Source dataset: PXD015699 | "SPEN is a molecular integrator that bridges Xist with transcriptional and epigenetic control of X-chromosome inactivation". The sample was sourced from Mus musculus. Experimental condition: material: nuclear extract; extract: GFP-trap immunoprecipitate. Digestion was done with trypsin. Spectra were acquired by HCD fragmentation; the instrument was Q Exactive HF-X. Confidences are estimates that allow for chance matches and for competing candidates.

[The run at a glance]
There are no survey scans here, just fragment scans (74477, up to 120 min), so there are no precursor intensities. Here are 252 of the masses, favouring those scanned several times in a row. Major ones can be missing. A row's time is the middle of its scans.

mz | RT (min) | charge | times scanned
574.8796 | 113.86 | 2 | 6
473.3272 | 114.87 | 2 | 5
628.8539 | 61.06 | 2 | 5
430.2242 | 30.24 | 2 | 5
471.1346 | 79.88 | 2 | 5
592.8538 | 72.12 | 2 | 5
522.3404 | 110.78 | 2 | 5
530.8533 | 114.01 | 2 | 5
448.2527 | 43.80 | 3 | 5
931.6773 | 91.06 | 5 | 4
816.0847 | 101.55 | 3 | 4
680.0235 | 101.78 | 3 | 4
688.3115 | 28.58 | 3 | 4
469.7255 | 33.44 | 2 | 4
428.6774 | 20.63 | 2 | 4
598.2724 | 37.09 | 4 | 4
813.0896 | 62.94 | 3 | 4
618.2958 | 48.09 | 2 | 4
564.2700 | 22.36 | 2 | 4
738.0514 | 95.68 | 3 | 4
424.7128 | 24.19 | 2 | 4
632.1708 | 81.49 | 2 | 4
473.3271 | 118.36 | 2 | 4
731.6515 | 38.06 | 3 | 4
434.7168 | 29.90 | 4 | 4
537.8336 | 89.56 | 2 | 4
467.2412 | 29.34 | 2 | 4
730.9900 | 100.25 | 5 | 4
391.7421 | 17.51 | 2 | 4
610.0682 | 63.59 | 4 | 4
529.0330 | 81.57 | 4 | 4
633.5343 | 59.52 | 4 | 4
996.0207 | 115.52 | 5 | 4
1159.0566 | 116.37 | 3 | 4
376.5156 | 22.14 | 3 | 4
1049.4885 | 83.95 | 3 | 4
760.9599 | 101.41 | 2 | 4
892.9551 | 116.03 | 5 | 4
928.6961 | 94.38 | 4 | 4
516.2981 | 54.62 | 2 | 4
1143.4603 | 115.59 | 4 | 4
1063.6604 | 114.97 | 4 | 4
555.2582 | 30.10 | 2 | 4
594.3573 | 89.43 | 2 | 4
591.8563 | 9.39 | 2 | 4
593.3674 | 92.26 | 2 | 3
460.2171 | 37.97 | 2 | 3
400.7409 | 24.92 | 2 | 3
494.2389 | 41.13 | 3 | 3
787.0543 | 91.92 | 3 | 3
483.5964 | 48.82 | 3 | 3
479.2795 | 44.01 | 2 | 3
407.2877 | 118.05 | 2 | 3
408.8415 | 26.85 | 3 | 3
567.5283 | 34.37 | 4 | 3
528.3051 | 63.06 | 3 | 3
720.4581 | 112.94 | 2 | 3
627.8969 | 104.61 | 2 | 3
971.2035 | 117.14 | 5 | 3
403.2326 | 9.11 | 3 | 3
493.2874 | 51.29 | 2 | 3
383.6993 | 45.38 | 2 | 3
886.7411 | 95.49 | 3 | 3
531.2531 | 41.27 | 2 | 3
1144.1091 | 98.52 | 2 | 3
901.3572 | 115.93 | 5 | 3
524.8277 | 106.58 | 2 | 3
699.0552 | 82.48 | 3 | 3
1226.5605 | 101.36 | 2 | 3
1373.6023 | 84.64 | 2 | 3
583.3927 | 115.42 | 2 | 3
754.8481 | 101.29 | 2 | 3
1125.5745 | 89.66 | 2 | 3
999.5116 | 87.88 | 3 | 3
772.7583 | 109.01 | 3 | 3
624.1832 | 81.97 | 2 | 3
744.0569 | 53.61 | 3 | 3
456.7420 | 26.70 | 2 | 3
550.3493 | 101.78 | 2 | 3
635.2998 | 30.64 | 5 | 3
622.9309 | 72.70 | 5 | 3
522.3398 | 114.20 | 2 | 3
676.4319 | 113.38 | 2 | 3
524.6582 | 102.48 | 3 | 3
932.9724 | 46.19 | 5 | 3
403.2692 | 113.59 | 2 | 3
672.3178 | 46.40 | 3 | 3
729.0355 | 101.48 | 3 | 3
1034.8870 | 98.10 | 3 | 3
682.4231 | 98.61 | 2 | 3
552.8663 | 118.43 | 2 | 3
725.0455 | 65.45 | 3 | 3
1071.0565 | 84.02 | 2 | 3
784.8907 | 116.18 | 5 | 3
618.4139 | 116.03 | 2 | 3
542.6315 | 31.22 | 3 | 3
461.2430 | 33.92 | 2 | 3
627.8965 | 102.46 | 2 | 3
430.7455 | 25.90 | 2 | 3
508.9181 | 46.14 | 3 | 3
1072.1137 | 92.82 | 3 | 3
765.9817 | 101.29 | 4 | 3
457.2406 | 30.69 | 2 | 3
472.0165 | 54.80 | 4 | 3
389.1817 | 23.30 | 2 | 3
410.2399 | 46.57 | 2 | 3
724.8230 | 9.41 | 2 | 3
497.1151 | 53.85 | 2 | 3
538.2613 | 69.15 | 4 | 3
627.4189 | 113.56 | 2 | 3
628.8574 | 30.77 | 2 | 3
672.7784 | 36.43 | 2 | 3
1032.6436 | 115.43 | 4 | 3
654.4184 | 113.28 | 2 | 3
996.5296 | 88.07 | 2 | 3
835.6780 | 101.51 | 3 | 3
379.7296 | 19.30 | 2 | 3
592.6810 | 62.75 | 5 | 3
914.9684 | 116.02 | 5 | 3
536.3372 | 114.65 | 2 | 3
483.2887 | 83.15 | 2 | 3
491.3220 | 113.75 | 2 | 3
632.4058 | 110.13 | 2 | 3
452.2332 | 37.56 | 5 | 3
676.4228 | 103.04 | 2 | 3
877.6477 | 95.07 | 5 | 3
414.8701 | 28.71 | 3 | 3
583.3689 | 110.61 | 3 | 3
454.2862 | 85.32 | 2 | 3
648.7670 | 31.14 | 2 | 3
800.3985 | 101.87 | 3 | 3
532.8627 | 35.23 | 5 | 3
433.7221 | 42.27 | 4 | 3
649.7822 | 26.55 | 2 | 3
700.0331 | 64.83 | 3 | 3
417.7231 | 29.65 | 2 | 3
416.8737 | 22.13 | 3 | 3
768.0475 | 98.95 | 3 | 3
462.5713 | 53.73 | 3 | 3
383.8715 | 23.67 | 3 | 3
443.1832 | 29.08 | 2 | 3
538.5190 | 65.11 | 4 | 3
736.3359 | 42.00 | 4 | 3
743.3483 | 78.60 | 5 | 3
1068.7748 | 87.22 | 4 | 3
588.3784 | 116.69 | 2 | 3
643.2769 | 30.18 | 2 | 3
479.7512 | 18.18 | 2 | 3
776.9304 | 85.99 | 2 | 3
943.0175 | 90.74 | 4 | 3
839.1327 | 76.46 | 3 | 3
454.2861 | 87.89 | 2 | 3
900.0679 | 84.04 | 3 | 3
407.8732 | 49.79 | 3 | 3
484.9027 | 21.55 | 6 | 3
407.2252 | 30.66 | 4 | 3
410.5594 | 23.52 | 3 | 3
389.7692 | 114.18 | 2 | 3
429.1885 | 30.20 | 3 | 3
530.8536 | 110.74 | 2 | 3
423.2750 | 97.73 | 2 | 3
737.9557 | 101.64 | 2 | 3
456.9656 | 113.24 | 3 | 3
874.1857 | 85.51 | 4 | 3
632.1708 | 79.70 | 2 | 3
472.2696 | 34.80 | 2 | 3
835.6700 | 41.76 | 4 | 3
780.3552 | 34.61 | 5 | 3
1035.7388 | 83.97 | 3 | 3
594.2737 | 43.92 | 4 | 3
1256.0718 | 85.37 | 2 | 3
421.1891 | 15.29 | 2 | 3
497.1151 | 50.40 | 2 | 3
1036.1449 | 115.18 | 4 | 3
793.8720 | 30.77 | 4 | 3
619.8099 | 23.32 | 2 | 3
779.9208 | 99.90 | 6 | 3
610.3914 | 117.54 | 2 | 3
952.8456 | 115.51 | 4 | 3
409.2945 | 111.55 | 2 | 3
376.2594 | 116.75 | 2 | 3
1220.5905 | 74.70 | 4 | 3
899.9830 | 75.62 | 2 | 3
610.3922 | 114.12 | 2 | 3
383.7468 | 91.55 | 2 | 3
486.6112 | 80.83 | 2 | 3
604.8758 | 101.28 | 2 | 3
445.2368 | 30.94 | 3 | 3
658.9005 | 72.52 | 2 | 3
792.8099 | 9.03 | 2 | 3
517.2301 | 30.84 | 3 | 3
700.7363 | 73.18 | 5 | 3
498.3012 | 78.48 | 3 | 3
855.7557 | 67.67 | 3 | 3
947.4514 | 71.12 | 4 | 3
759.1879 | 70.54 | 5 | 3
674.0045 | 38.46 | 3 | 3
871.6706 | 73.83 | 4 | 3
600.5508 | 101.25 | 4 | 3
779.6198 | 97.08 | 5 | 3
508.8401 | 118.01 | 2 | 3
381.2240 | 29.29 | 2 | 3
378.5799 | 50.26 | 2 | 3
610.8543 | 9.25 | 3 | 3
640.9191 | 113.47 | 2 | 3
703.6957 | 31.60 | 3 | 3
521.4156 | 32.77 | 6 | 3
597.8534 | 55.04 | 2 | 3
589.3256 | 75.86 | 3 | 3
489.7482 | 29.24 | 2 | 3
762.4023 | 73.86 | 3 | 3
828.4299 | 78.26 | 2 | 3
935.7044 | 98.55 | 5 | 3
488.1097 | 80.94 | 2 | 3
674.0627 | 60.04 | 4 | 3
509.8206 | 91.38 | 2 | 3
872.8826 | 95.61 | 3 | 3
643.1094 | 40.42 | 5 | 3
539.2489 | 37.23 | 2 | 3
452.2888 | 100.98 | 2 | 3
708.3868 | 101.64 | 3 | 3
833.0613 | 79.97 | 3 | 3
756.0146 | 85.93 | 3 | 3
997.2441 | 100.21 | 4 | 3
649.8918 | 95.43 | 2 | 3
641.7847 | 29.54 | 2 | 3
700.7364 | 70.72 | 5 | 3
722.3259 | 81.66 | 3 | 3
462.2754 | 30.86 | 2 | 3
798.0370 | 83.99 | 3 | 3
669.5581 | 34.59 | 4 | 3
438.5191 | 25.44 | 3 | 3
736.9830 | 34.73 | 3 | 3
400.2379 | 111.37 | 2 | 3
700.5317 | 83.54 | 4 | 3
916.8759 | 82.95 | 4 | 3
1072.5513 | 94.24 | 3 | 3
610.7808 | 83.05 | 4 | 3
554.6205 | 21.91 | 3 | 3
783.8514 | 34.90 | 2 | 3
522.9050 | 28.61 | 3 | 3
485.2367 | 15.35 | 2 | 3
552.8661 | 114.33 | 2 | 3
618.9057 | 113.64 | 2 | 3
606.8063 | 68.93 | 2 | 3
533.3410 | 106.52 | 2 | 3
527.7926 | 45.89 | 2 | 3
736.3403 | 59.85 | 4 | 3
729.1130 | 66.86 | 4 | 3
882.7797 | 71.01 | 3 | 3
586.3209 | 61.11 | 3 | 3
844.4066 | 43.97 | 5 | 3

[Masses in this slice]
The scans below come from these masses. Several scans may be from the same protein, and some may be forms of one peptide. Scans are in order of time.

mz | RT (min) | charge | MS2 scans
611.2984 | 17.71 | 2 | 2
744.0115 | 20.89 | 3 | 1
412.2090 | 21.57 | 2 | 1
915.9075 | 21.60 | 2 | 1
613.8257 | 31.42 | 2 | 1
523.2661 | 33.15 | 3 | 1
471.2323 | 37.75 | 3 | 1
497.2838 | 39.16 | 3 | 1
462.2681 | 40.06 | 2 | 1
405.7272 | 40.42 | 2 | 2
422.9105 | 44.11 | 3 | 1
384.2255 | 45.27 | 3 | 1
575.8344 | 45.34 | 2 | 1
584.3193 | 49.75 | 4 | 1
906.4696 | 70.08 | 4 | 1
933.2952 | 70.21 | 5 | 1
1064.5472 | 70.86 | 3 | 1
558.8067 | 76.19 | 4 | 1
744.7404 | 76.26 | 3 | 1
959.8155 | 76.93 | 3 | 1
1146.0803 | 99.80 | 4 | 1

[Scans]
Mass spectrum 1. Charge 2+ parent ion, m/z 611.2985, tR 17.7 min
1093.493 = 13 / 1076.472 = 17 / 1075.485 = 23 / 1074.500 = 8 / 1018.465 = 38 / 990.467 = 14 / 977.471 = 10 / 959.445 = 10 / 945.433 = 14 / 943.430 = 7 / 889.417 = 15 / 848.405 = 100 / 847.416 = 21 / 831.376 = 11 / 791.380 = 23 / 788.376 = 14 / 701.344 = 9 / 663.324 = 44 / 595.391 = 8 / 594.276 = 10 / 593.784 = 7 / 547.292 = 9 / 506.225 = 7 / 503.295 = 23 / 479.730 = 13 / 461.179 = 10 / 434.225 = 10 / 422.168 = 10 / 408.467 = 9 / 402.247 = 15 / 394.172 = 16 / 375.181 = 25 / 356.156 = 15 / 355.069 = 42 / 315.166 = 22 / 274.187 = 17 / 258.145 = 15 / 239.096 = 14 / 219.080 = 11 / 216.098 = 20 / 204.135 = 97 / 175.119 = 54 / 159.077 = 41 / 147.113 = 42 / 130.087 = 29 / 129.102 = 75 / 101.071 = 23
Fragment assignments: {"101.071": "immonium Q", "129.102": "y1-H2O", "130.087": "y1-NH3", "147.113": "y1", "204.135": "y2", "219.080": "b2", "315.166": "y3-H2O", "375.181": "b3", "434.225": "y4", "701.344": "b6", "788.376": "b7", "847.416": "y8", "889.417": "b8", "990.467": "a9", "1018.465": "b9", "1075.485": "b10"}
Suggested sequence: SMRPQTSTEGK - firm, 99%
Source protein: Predicted gene 4779 (Gm4779, A0A1B0GR91)

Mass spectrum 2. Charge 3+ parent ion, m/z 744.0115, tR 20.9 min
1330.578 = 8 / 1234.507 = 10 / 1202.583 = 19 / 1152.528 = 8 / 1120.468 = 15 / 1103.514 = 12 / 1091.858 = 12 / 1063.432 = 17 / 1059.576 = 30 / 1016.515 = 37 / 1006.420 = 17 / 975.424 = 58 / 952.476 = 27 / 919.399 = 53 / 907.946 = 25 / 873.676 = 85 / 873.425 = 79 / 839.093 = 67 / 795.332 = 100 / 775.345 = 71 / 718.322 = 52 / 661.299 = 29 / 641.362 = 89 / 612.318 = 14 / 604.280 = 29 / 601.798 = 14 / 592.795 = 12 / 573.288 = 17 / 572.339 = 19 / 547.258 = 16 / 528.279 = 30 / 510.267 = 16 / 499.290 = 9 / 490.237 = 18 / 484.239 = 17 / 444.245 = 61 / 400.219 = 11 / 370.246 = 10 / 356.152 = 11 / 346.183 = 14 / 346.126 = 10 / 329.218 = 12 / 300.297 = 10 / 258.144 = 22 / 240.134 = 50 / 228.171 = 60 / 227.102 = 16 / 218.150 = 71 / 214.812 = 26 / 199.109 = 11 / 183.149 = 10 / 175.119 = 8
Fragment assignments: {"175.119": "y1", "346.183": "y4", "370.246": "internal KQI", "400.219": "b4", "490.237": "y6", "499.290": "internal EKQI", "510.267": "b5-H2O", "528.279": "b5", "547.258": "y7", "604.280": "y8", "641.362": "b6", "661.299": "y9", "718.322": "y10", "775.345": "y11", "795.332": "y23²⁺", "919.399": "y13", "1006.420": "y14", "1120.468": "y16", "1234.507": "y18"}
Suggested sequence: AAEKQIPGGGSGGGGSGSGGGGGGSGGGR - firm, 99%
Source protein: Signal recognition particle subunit SRP68 (Srp68, Q8BMA6)

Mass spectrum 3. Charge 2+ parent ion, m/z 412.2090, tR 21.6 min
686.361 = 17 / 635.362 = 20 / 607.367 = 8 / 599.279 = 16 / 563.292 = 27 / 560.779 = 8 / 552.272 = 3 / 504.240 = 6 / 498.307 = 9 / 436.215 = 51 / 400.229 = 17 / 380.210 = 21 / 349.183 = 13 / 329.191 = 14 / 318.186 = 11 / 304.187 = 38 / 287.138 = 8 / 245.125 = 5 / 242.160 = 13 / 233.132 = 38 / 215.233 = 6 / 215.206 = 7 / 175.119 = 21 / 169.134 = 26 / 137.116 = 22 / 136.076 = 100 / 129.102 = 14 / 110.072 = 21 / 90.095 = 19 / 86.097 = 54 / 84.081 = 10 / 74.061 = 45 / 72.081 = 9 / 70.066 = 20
Fragment assignments: {"86.097": "immonium L/I", "136.076": "immonium Y", "137.116": "y1-H2O", "233.132": "a2", "242.160": "y2", "329.191": "y3", "380.210": "p-CH4SO²⁺", "400.229": "y4", "563.292": "y5"}
Suggested sequence: M(+15.99)IYASSK(+8.01) - fair, 75%; else another sequence or form - speculative, 25%
Source protein: Cofilin-1 (Cfl1, P18760) (or a close relative), if the peptide is right

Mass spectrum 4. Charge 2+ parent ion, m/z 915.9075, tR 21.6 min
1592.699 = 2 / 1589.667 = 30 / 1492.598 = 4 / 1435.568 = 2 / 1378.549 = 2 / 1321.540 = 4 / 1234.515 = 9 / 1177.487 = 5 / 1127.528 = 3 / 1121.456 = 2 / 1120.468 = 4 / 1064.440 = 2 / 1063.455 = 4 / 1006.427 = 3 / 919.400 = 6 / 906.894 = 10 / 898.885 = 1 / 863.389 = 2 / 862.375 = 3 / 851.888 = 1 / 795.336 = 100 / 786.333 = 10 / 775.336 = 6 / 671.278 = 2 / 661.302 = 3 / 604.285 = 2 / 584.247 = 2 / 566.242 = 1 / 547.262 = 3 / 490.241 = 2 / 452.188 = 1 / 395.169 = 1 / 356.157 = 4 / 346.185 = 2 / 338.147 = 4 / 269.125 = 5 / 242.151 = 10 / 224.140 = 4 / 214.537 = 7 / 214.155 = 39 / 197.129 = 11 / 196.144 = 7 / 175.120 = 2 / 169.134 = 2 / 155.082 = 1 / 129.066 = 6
Against scan 2, the neutral mass is about 399.21 Da lighter. Recurring here: scan 2's y8, y9, y11, y13, y14, y16, y18 and y23²⁺. Moved by the same mass: scan 2's b6 to 242.151 (b2 here).
Fragment assignments: {"155.082": "internal PG", "175.120": "y1", "214.155": "a2", "224.140": "b2-H2O", "242.151": "b2", "269.125": "internal PGGG", "346.185": "y4", "356.157": "internal PGGGS", "490.241": "y6", "547.262": "y7", "604.285": "y8", "661.302": "y9", "775.336": "y11", "786.333": "y23-H2O²⁺", "795.336": "y23²⁺", "851.888": "y24²⁺", "862.375": "y12", "906.894": "p-H2O²⁺", "919.400": "y13", "1006.427": "y14", "1063.455": "y15", "1120.468": "y16", "1177.487": "y17", "1234.515": "y18", "1321.540": "y19", "1378.549": "y20", "1435.568": "y21", "1492.598": "y22", "1589.667": "y23"}
Suggested sequence: QIPGGGSGGGGSGSGGGGGGSGGGR - firm, 99%
Source protein: Signal recognition particle subunit SRP68 (Srp68, Q8BMA6)

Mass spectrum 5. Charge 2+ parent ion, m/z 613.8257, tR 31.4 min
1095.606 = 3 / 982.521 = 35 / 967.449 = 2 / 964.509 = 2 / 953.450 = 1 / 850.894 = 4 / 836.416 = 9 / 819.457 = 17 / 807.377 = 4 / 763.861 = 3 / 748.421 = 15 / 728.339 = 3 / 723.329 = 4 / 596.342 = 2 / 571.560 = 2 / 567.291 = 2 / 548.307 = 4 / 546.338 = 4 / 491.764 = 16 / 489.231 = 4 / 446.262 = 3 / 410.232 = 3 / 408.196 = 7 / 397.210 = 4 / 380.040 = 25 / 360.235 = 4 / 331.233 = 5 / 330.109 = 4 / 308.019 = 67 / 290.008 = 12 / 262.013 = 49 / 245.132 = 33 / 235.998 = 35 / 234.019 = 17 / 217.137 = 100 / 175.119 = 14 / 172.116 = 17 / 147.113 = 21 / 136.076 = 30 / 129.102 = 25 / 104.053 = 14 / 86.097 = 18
Fragment assignments: {"86.097": "immonium L/I", "104.053": "immonium M", "129.102": "y1-H2O", "136.076": "immonium Y", "147.113": "y1", "217.137": "a2", "245.132": "b2", "331.233": "y3", "408.196": "b3", "410.232": "y8²⁺", "446.262": "y4", "491.764": "y9²⁺", "548.307": "y10²⁺", "748.421": "y7", "819.457": "y8", "964.509": "y9-H2O", "967.449": "b9", "982.521": "y9", "1095.606": "y10"}
Suggested sequence: MIYASSKDAIK - firm, 99%
Source protein: Cofilin-1 (Cfl1, P18760) (or a close relative)

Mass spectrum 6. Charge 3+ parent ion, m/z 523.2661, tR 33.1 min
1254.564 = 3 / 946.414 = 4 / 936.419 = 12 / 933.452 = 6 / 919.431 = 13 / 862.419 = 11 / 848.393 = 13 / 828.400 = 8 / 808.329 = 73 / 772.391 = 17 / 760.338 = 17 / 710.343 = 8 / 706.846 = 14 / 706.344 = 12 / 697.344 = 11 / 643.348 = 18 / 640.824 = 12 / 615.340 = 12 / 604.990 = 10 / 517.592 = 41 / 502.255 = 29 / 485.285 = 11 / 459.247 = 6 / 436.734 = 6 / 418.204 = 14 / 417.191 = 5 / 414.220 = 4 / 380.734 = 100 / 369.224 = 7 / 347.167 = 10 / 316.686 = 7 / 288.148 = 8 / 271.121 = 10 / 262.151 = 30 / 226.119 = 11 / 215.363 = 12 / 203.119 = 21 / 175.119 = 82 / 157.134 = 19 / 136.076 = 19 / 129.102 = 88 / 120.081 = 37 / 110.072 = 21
Fragment assignments: {"120.081": "immonium F", "175.119": "y1", "271.121": "b2-NH3", "288.148": "b2", "316.686": "y5²⁺", "380.734": "y6²⁺", "417.191": "b3", "502.255": "y4-NH3", "517.592": "p-NH3³⁺", "615.340": "y5-NH3", "640.824": "y10²⁺", "697.344": "b11²⁺", "808.329": "b6", "936.419": "b7"}
Suggested sequence: MREEFDKIGMRR - good, 90%
Source protein: Cleavage and polyadenylation specificity factor subunit 5 (Nudt21, Q9CQF3)

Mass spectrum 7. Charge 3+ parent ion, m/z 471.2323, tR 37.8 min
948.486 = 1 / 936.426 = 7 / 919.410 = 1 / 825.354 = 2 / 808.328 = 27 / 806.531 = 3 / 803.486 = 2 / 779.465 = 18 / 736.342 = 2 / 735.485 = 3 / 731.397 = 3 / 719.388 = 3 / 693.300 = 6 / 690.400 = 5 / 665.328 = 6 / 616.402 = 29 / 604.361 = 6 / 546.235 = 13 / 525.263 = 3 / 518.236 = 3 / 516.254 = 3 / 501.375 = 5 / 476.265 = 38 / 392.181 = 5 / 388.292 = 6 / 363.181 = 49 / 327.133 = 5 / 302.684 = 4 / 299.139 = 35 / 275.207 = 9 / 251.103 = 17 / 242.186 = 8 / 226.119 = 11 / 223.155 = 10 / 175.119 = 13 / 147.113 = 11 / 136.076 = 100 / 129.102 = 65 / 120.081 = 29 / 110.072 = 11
Compared with scan 6, the neutral mass is about 156.10 Da lighter. The peaks in common include that scan's b6, b7 and y1. Moved by the same mass, divided by the ion's charge: scan 6's y6²⁺ to 302.684 (y5²⁺ here).
Fragment assignments: {"120.081": "immonium F", "175.119": "y1", "302.684": "y5²⁺", "363.181": "y3", "476.265": "y4", "516.254": "b8-H2O²⁺", "518.236": "a4", "525.263": "b8²⁺", "546.235": "b4", "604.361": "y5", "693.300": "b5", "719.388": "y6", "808.328": "b6", "936.426": "b7"}
Suggested sequence: MREEFDKIGMR - firm, 99%
Source protein: Cleavage and polyadenylation specificity factor subunit 5 (Nudt21, Q9CQF3)

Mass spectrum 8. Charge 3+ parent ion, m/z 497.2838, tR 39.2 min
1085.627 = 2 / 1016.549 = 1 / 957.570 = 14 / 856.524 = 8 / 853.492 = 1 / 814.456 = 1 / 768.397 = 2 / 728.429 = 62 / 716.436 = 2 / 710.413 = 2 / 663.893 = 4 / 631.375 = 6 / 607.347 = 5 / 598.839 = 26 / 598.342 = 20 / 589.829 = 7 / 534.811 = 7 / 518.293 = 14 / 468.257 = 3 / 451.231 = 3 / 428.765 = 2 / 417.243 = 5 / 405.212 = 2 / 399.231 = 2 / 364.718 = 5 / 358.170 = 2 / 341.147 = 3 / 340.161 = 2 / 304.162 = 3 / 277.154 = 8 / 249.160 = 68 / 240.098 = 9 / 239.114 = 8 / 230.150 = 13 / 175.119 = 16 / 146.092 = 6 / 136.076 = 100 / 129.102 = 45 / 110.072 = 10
Fragment assignments: {"136.076": "immonium Y", "175.119": "y1", "230.150": "internal TK", "249.160": "a2", "277.154": "b2", "304.162": "y2", "340.161": "internal QQT-H2O", "358.170": "internal QQT", "364.718": "y6²⁺", "399.231": "y3-H2O", "405.212": "b3", "417.243": "y3", "428.765": "y7²⁺", "518.293": "y4", "534.811": "y9-NH3²⁺", "598.342": "y10-H2O²⁺", "598.839": "y10-NH3²⁺", "607.347": "y10²⁺", "631.375": "y5", "663.893": "y11²⁺", "710.413": "y6-H2O", "728.429": "y6", "856.524": "y7", "957.570": "y8", "1085.627": "y9"}
Suggested sequence: YIQQTKPLTLER - firm, 99%
Source protein: Cleavage and polyadenylation specificity factor subunit 5 (Nudt21, Q9CQF3)

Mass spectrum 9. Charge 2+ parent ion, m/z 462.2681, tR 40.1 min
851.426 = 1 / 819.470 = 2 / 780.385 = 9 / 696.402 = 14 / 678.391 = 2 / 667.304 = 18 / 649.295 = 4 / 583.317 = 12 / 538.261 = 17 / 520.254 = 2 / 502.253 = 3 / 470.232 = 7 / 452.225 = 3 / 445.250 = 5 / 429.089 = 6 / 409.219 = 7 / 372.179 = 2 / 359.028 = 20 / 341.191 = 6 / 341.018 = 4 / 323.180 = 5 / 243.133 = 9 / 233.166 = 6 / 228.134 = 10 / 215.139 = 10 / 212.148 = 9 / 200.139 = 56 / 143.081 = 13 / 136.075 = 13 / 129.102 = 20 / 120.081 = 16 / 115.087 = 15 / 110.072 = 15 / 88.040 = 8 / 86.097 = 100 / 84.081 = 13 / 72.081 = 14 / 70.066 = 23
Fragment assignments: {"86.097": "immonium L/I", "200.139": "a2", "212.148": "y2", "215.139": "internal LE-CO", "228.134": "b2", "243.133": "internal LE", "323.180": "y3-H2O", "341.191": "y3", "372.179": "internal LEE", "452.225": "y4-H2O", "470.232": "y4", "583.317": "y5", "678.391": "y6-H2O", "696.402": "y6"}
Suggested sequence: NIILEEGK(+8.01) - firm, 99%
Source protein: Cofilin-1 (Cfl1, P18760)

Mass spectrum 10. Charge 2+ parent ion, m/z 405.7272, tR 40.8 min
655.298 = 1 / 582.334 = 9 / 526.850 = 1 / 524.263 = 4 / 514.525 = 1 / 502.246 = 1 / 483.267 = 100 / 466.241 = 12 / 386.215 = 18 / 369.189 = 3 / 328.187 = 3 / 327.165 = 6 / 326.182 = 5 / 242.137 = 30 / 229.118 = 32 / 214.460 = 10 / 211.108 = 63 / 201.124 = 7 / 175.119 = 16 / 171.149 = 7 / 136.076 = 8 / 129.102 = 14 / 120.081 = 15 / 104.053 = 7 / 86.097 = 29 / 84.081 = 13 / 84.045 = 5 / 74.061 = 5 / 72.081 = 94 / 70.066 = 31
Fragment assignments: {"70.066": "immonium P", "72.081": "immonium V", "175.119": "y1", "201.124": "a2", "211.108": "b2-H2O", "229.118": "b2", "242.137": "y4²⁺", "328.187": "b3", "369.189": "y3-NH3", "386.215": "y3", "466.241": "y4-NH3", "483.267": "y4", "582.334": "y5"}
Suggested sequence: (+42.01)-SVVPPNR - firm, 98%
Source protein: Cleavage and polyadenylation specificity factor subunit 5 (Nudt21, Q9CQF3)

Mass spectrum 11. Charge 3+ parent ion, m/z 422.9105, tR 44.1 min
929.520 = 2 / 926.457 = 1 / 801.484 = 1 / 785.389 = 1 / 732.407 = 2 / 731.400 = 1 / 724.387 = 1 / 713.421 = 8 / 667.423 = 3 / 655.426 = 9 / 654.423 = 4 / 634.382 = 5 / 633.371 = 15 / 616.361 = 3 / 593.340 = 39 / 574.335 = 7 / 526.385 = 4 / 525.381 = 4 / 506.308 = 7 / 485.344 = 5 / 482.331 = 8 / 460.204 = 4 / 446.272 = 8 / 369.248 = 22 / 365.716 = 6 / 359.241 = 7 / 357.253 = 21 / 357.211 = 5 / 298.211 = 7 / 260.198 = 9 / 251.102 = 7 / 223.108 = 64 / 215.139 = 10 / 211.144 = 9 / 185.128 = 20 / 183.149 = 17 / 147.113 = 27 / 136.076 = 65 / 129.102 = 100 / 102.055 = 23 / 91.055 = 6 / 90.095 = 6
Fragment assignments: {"102.055": "immonium E", "136.076": "immonium Y", "185.128": "y1", "298.211": "y2", "369.248": "y3", "482.331": "y4", "785.389": "b6"}
Suggested sequence: LK(+8.01)YENELALR(+10.01) - tentative, 60%; else another sequence or form - tentative, 40%

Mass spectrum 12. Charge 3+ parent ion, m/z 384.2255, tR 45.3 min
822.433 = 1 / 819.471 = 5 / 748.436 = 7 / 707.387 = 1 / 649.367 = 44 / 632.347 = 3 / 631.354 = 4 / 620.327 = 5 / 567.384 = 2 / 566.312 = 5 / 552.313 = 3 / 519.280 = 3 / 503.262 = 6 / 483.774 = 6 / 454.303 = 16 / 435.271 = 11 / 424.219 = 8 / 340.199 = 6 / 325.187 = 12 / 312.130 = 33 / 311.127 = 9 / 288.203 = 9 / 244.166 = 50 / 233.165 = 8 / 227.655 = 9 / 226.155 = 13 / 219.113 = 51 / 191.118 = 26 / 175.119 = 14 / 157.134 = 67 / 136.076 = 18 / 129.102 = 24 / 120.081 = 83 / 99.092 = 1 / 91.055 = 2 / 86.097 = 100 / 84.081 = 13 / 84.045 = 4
Fragment assignments: {"84.081": "immonium K-NH3", "86.097": "immonium L/I", "120.081": "immonium F", "129.102": "y1-H2O", "136.076": "immonium Y", "157.134": "a2", "191.118": "internal FA-CO", "219.113": "internal FA", "226.155": "internal PK", "325.187": "y5²⁺", "340.199": "internal PKN", "424.219": "y3", "483.774": "y8²⁺", "503.262": "internal PKNY", "552.313": "y4", "632.347": "y5-NH3", "649.367": "y5", "748.436": "y6", "819.471": "y7"}
Suggested sequence: ALFAVPKNYK - firm, 99%
Source protein: Cleavage and polyadenylation specificity factor subunit 5 (Nudt21, Q9CQF3)

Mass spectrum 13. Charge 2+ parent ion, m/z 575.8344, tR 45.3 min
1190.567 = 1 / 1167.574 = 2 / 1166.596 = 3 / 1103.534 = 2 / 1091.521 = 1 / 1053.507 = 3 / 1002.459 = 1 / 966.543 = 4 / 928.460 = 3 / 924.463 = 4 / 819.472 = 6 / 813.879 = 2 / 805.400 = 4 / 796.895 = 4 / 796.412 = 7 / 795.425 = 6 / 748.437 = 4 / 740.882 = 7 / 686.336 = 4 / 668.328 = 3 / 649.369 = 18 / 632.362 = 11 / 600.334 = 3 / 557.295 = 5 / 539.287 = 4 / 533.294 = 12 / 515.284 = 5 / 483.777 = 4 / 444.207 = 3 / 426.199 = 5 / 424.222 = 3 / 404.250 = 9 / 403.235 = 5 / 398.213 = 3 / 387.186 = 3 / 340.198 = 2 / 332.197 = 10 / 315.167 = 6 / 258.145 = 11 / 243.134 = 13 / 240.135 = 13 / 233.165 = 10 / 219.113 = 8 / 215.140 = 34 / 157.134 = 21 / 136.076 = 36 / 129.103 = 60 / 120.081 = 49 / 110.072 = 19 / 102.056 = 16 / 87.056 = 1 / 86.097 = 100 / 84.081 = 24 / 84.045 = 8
Same neutral mass as scan 12, at another charge and at about the same time. Recurring here: that scan's y3, y5, y6, y7 and y8²⁺.
Fragment assignments: {"84.081": "immonium K-NH3", "86.097": "immonium L/I", "87.056": "immonium N", "120.081": "immonium F", "129.103": "y1-H2O", "136.076": "immonium Y", "157.134": "a2", "219.113": "internal FA", "332.197": "b3", "340.198": "internal PKN", "403.235": "b4", "424.222": "y3", "483.777": "y8²⁺", "649.369": "y5", "748.437": "y6", "819.472": "y7", "966.543": "y8"}
Suggested sequence: ALFAVPKNYK - firm, 99%
Source protein: Cleavage and polyadenylation specificity factor subunit 5 (Nudt21, Q9CQF3)
Apparently also in the isolation window: LEGKELEEYVEKEK (3+, m/z 574.96): b2 243.134, y3 404.250, y4 533.294, b5 557.295, y5 632.362, y6 795.425, b8 928.460, y8 1053.507, b9 1091.521, y9 1166.596

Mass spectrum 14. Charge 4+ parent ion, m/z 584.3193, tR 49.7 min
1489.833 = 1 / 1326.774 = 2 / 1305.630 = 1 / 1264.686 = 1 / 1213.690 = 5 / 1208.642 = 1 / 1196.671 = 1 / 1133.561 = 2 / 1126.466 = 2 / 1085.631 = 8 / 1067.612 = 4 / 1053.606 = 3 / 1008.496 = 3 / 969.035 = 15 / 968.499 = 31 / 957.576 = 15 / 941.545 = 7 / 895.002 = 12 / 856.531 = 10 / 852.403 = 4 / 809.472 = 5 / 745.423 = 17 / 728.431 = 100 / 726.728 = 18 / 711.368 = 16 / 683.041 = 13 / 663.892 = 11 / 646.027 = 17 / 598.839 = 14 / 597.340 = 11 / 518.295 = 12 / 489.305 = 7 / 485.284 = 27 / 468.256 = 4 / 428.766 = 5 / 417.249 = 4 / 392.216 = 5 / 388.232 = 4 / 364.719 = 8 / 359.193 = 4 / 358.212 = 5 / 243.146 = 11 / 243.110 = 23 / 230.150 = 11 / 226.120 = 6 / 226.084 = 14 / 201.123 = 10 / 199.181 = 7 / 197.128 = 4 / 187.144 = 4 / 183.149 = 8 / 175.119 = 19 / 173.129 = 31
Against scan 8, the neutral mass is about 844.42 Da heavier. The peaks in common include scan 8's y4, y6, y6²⁺, y7, y7²⁺, y8, y9 and y11²⁺.
Fragment assignments: {"175.119": "y1", "230.150": "internal TK", "243.110": "internal NQ", "243.146": "a3", "358.212": "internal QTK", "364.719": "y6²⁺", "417.249": "y3", "428.766": "y7²⁺", "518.295": "y4", "598.839": "y10-NH3²⁺", "646.027": "y16³⁺", "663.892": "y11²⁺", "726.728": "y18³⁺", "728.431": "y6", "745.423": "y12²⁺", "809.472": "y13²⁺", "856.531": "y7", "895.002": "y15²⁺", "957.576": "y8", "1008.496": "b9", "1085.631": "y9", "1196.671": "y10-NH3", "1213.690": "y10", "1326.774": "y11", "1489.833": "y12"}
Suggested sequence: GVNQFGNKYIQQTKPLTLER - firm, 99%
Source protein: Cleavage and polyadenylation specificity factor subunit 5 (Nudt21, Q9CQF3)

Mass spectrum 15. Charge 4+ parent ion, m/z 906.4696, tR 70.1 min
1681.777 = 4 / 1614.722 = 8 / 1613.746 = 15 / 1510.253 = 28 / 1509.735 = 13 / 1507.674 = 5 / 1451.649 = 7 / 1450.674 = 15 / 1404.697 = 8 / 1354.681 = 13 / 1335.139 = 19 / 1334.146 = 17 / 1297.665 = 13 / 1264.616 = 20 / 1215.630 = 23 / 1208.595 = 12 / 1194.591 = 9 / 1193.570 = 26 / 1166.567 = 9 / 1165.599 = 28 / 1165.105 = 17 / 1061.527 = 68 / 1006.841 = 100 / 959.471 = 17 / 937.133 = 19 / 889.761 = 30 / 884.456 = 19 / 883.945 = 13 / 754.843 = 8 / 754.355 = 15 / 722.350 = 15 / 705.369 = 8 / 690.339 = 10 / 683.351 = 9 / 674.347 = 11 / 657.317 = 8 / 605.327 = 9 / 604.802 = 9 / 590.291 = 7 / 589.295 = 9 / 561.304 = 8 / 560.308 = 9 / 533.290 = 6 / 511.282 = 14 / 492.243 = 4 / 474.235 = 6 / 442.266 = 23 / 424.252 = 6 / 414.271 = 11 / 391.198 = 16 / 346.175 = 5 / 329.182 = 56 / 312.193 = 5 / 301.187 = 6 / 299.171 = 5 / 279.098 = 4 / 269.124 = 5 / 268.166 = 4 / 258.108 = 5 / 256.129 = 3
Fragment assignments: {"301.187": "a3", "312.193": "internal PLT", "329.182": "b3", "391.198": "internal NLY", "414.271": "a4", "424.252": "y7²⁺", "442.266": "b4", "492.243": "internal LTNY", "511.282": "y9²⁺", "589.295": "internal PLTNY", "605.327": "b5", "1006.841": "y26³⁺", "1165.105": "y20²⁺", "1165.599": "y20²⁺ isotope", "1215.630": "y21²⁺", "1404.697": "y24²⁺"}
Suggested sequence: TINLYPLTNYTFGTKEPLYEKDSSVAARFQR - good, 90%
Source protein: Cleavage and polyadenylation specificity factor subunit 5 (Nudt21, Q9CQF3)

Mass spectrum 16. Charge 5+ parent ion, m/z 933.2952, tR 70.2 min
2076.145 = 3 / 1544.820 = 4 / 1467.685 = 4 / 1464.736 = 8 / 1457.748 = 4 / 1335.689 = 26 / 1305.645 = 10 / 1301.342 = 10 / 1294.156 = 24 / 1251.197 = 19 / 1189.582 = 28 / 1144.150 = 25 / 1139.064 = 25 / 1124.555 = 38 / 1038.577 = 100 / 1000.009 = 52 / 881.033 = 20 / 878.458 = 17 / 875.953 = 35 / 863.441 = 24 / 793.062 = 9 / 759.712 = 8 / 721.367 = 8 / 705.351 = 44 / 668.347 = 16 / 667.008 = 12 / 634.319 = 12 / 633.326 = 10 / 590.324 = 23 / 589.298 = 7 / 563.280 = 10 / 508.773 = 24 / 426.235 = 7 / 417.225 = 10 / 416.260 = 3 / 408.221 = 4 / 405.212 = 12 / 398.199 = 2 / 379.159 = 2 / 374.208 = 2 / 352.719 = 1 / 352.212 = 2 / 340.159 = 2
Fragment assignments: {"374.208": "internal LYP", "379.159": "internal TNY", "405.212": "b3", "408.221": "y8-H2O²⁺", "416.260": "y4", "417.225": "y8²⁺", "426.235": "internal PLTN", "563.280": "y10²⁺", "589.298": "internal PLTNY", "590.324": "y6", "633.326": "y17³⁺", "634.319": "b5", "667.008": "y18³⁺", "668.347": "y12²⁺", "705.351": "y7", "721.367": "y19³⁺", "793.062": "y21³⁺", "875.953": "y16²⁺", "1000.009": "y18²⁺", "1038.577": "b17²⁺", "1251.197": "b21²⁺", "1294.156": "y23²⁺", "1335.689": "y12", "1464.736": "y13", "2076.145": "b17"}
Suggested sequence: YIQQTKPLTLERTINLYPLTNYTFGTKEPLYEKDSSVAAR - good, 90%
Source protein: Cleavage and polyadenylation specificity factor subunit 5 (Nudt21, Q9CQF3)

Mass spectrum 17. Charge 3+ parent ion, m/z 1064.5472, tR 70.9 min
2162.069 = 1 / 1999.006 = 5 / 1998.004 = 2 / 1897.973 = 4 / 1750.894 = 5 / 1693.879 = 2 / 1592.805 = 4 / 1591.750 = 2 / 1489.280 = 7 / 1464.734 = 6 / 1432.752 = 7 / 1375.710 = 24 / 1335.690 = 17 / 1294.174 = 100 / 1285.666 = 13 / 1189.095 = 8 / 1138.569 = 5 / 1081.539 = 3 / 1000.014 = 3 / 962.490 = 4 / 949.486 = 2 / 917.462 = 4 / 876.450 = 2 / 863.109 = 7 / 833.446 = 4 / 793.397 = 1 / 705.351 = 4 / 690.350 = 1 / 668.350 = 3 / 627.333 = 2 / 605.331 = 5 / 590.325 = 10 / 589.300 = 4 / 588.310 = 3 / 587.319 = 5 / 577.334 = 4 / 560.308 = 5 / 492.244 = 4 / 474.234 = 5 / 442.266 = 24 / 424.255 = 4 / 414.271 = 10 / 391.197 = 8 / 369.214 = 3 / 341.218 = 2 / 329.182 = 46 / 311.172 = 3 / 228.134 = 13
Compared with scan 15, this peptide measures about 431.23 Da lighter. Recurring here: that scan's b3, b4 and b5. Moved by the same mass, divided by the ion's charge: scan 15's y20²⁺ to 949.486 (y17²⁺ here), y21²⁺ to 1000.014 (y18²⁺ here), y24²⁺ to 1189.095 (y21²⁺ here).
Fragment assignments: {"228.134": "internal IN", "311.172": "b3-H2O", "329.182": "b3", "341.218": "internal INL", "391.197": "internal NLY", "414.271": "a4", "424.255": "b4-H2O", "442.266": "b4", "492.244": "internal LTNY", "577.334": "a5", "587.319": "b5-H2O", "588.310": "b5-NH3", "589.300": "internal PLTNY", "590.325": "y6", "605.331": "b5", "668.350": "y12²⁺", "690.350": "internal PLTNYT", "705.351": "y7", "833.446": "y8", "949.486": "y17²⁺", "962.490": "y9", "1000.014": "y18²⁺", "1081.539": "y19²⁺", "1138.569": "y20²⁺", "1189.095": "y21²⁺", "1294.174": "y23²⁺", "1335.690": "y12", "1464.734": "y13", "1592.805": "y14", "1693.879": "y15", "1750.894": "y16", "1897.973": "y17", "1999.006": "y18", "2162.069": "y19"}
Suggested sequence: TINLYPLTNYTFGTKEPLYEKDSSVAAR - firm, 99%
Source protein: Cleavage and polyadenylation specificity factor subunit 5 (Nudt21, Q9CQF3)

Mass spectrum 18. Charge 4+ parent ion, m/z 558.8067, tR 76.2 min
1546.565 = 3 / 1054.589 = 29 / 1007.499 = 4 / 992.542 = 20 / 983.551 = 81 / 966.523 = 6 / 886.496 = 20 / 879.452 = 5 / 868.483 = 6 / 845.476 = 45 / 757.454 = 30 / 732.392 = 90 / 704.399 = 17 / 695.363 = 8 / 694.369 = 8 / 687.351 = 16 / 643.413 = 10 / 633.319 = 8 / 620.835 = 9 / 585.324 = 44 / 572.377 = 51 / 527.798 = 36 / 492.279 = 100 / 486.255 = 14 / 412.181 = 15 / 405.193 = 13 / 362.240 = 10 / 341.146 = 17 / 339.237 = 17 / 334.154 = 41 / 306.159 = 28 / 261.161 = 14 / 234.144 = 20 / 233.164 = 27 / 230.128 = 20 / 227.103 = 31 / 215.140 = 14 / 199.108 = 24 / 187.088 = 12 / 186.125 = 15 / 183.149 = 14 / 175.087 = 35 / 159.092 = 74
Fragment assignments: {"159.092": "immonium W", "187.088": "b3²⁺", "199.108": "internal PE-CO", "215.140": "y6³⁺", "227.103": "internal PE", "233.164": "internal FI-CO", "234.144": "y2", "261.161": "internal FI", "306.159": "internal FW-CO", "334.154": "internal FW", "339.237": "internal PLK", "341.146": "internal PEN", "362.240": "y3", "405.193": "internal FWA", "412.181": "internal APEN", "486.255": "b4", "492.279": "y9²⁺", "527.798": "y10²⁺", "572.377": "y5", "585.324": "b5", "620.835": "y11²⁺", "643.413": "y6", "694.369": "y12²⁺", "704.399": "a6", "732.392": "b6", "757.454": "y7", "845.476": "b7", "868.483": "y8-H2O", "879.452": "b15²⁺", "886.496": "y8", "966.523": "y9-NH3", "983.551": "y9", "992.542": "b8", "1054.589": "y10"}
Suggested sequence: KEDLVFIFWAPENAPLKSK - firm, 99%
Source protein: Cofilin-1 (Cfl1, P18760)

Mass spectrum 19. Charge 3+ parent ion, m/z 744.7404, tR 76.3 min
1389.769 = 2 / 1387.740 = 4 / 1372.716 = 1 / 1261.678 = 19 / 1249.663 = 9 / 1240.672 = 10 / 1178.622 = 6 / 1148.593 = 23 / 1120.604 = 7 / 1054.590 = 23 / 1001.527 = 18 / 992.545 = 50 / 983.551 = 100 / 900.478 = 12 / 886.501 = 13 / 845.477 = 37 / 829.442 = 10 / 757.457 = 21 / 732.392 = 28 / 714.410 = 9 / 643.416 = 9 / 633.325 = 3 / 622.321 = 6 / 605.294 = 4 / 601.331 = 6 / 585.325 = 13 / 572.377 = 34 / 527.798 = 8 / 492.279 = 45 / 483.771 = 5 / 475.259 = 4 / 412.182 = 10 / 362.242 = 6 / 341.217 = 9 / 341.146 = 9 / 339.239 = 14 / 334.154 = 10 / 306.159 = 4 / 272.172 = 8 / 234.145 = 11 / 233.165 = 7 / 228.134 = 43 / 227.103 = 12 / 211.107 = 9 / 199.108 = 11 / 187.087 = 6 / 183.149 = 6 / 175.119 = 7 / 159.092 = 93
The same neutral mass as scan 18, in a different charge state and at about the same time. Shared peaks include scan 18's y5, y6, y7, y8, y9, y9²⁺, y10 and y10²⁺.
Fragment assignments: {"159.092": "immonium W", "187.087": "b3²⁺", "199.108": "internal PE-CO", "227.103": "internal PE", "234.145": "y2", "306.159": "internal FW-CO", "334.154": "internal FW", "339.239": "internal PLK", "341.146": "internal PEN", "362.242": "y3", "412.182": "internal APEN", "475.259": "internal DLVF", "483.771": "y9-NH3²⁺", "492.279": "y9²⁺", "527.798": "y10²⁺", "572.377": "y5", "585.325": "b5", "622.321": "internal PENAPL", "643.416": "y6", "732.392": "b6", "757.457": "y7", "845.477": "b7", "886.501": "y8", "983.551": "y9", "992.545": "b8", "1054.590": "y10", "1178.622": "b9", "1240.672": "y11", "1249.663": "b10", "1387.740": "y12"}
Suggested sequence: KEDLVFIFWAPENAPLKSK - firm, 99%
Source protein: Cofilin-1 (Cfl1, P18760)

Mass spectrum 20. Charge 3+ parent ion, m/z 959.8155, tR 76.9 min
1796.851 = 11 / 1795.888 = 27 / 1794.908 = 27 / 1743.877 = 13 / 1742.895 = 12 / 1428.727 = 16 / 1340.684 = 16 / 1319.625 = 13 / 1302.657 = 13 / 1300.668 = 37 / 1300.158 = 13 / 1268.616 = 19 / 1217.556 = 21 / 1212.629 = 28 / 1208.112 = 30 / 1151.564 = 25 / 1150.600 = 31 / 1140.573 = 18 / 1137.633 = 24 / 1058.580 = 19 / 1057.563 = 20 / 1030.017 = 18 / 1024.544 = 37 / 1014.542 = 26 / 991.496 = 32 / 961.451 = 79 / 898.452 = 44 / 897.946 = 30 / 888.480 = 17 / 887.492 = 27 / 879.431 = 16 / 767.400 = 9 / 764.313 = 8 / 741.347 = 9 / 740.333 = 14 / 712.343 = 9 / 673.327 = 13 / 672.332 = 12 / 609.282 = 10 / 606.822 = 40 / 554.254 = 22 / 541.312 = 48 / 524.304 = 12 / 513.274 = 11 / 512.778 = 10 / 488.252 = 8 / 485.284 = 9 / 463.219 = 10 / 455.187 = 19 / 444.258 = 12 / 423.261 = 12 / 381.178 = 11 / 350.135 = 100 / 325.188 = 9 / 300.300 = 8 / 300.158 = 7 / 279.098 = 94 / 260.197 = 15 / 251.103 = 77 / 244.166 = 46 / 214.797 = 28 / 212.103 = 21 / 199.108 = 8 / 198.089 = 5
Fragment assignments: {"251.103": "a2", "260.197": "y2", "279.098": "b2", "300.158": "internal ALD", "350.135": "b3", "423.261": "y3", "463.219": "b4", "512.778": "y8²⁺", "524.304": "y4", "764.313": "b7", "887.492": "y7", "1024.544": "y8", "1057.563": "y18²⁺", "1137.633": "y9", "1150.600": "y20²⁺", "1208.112": "y21²⁺", "1300.158": "y23²⁺", "1300.668": "y23²⁺ isotope", "1742.895": "y14"}
Suggested sequence: DYALDGESGKVSNLQYLHSYLTYIK - firm, 99%
Source protein: Signal recognition particle subunit SRP68 (Srp68, Q8BMA6)

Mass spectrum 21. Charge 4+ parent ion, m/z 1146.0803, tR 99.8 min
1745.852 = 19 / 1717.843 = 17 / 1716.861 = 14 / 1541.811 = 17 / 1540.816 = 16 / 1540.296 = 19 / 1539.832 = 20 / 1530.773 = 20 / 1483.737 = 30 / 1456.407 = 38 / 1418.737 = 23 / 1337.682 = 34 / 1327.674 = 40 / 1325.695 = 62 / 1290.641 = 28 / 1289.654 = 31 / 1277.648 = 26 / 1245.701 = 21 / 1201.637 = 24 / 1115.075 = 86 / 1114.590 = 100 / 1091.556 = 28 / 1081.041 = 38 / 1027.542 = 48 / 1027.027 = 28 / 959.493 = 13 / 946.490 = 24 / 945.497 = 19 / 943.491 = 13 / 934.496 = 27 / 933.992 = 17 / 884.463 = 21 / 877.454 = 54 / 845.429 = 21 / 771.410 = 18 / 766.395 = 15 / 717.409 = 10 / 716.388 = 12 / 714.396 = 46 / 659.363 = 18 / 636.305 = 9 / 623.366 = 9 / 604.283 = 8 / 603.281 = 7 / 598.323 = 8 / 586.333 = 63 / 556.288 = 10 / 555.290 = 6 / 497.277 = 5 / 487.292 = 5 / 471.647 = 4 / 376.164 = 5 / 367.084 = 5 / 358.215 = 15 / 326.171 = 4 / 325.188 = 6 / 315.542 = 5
Fragment assignments: {"326.171": "internal LPD", "555.290": "b5-H2O", "636.305": "internal PFLYD", "659.363": "y5", "771.410": "y13²⁺", "877.454": "y15²⁺", "884.463": "y7-H2O", "933.992": "y16²⁺", "934.496": "y16²⁺ isotope", "959.493": "y8", "1027.027": "y17²⁺", "1115.075": "b19²⁺", "1277.648": "b11-H2O", "1325.695": "y23²⁺", "1418.737": "y24²⁺", "1530.773": "y26-H2O²⁺", "1541.811": "y13", "1745.852": "b15"}
Suggested sequence: NTPFLYDLVMTHALEWPSLTAQWLPDVTRPEGKDFSIHR - tentative, 60%; else another sequence or form - tentative, 40%
Source protein: Histone-binding protein RBBP4 (Rbbp4, Q60972), if the peptide is right

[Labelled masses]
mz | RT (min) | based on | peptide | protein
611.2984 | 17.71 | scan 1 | SMRPQTSTEGK | Predicted gene 4779 (A0A1B0GR91)
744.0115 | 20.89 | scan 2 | AAEKQIPGGGSGGGGSGSGGGGGGSGGGR | Srp68
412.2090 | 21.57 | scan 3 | M(+15.99)IYASSK(+8.01) (uncertain) | Cfl1 (or a close relative), if the peptide is right
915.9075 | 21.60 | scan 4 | QIPGGGSGGGGSGSGGGGGGSGGGR | Srp68
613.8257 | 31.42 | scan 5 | MIYASSKDAIK | Cfl1 (or a close relative)
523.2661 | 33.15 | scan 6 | MREEFDKIGMRR | Nudt21
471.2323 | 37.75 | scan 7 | MREEFDKIGMR | Nudt21
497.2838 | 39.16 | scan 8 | YIQQTKPLTLER | Nudt21
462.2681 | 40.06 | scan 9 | NIILEEGK(+8.01) | Cfl1
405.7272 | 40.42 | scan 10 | (+42.01)-SVVPPNR | Nudt21
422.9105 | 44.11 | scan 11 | LK(+8.01)YENELALR(+10.01) (uncertain) | -
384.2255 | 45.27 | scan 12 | ALFAVPKNYK | Nudt21
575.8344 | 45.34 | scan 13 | ALFAVPKNYK | Nudt21
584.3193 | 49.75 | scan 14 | GVNQFGNKYIQQTKPLTLER | Nudt21
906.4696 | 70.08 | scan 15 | TINLYPLTNYTFGTKEPLYEKDSSVAARFQR | Nudt21
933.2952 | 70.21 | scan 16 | YIQQTKPLTLERTINLYPLTNYTFGTKEPLYEKDSSVAAR | Nudt21
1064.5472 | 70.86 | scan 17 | TINLYPLTNYTFGTKEPLYEKDSSVAAR | Nudt21
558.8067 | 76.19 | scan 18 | KEDLVFIFWAPENAPLKSK | Cfl1
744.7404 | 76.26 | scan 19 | KEDLVFIFWAPENAPLKSK | Cfl1
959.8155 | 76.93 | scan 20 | DYALDGESGKVSNLQYLHSYLTYIK | Srp68
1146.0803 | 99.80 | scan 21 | NTPFLYDLVMTHALEWPSLTAQWLPDVTRPEGKDFSIHR (uncertain) | Rbbp4, if the peptide is right

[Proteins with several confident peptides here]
- Scans 2, 4 and 20: 3 peptides of Signal recognition particle subunit SRP68 (Srp68, Q8BMA6). These scans cover residues 2-30 and 362-386 of its 625 residues.
- Scans 5, 9, 18 and 19: 3 peptides of Cofilin-1 (Cfl1, P18760). These scans cover residues 46-53 and 96-125 of its 166 residues. 1 of the peptides could also come from a close relative. Scan 3 may belong here too.
- Scans 6, 7, 8, 10, 12, 13, 14, 15, 16 and 17: 9 peptides of Cleavage and polyadenylation specificity factor subunit 5 (Nudt21, Q9CQF3). These scans cover residues 2-8, 16-78 and 183-192 of its 227 residues.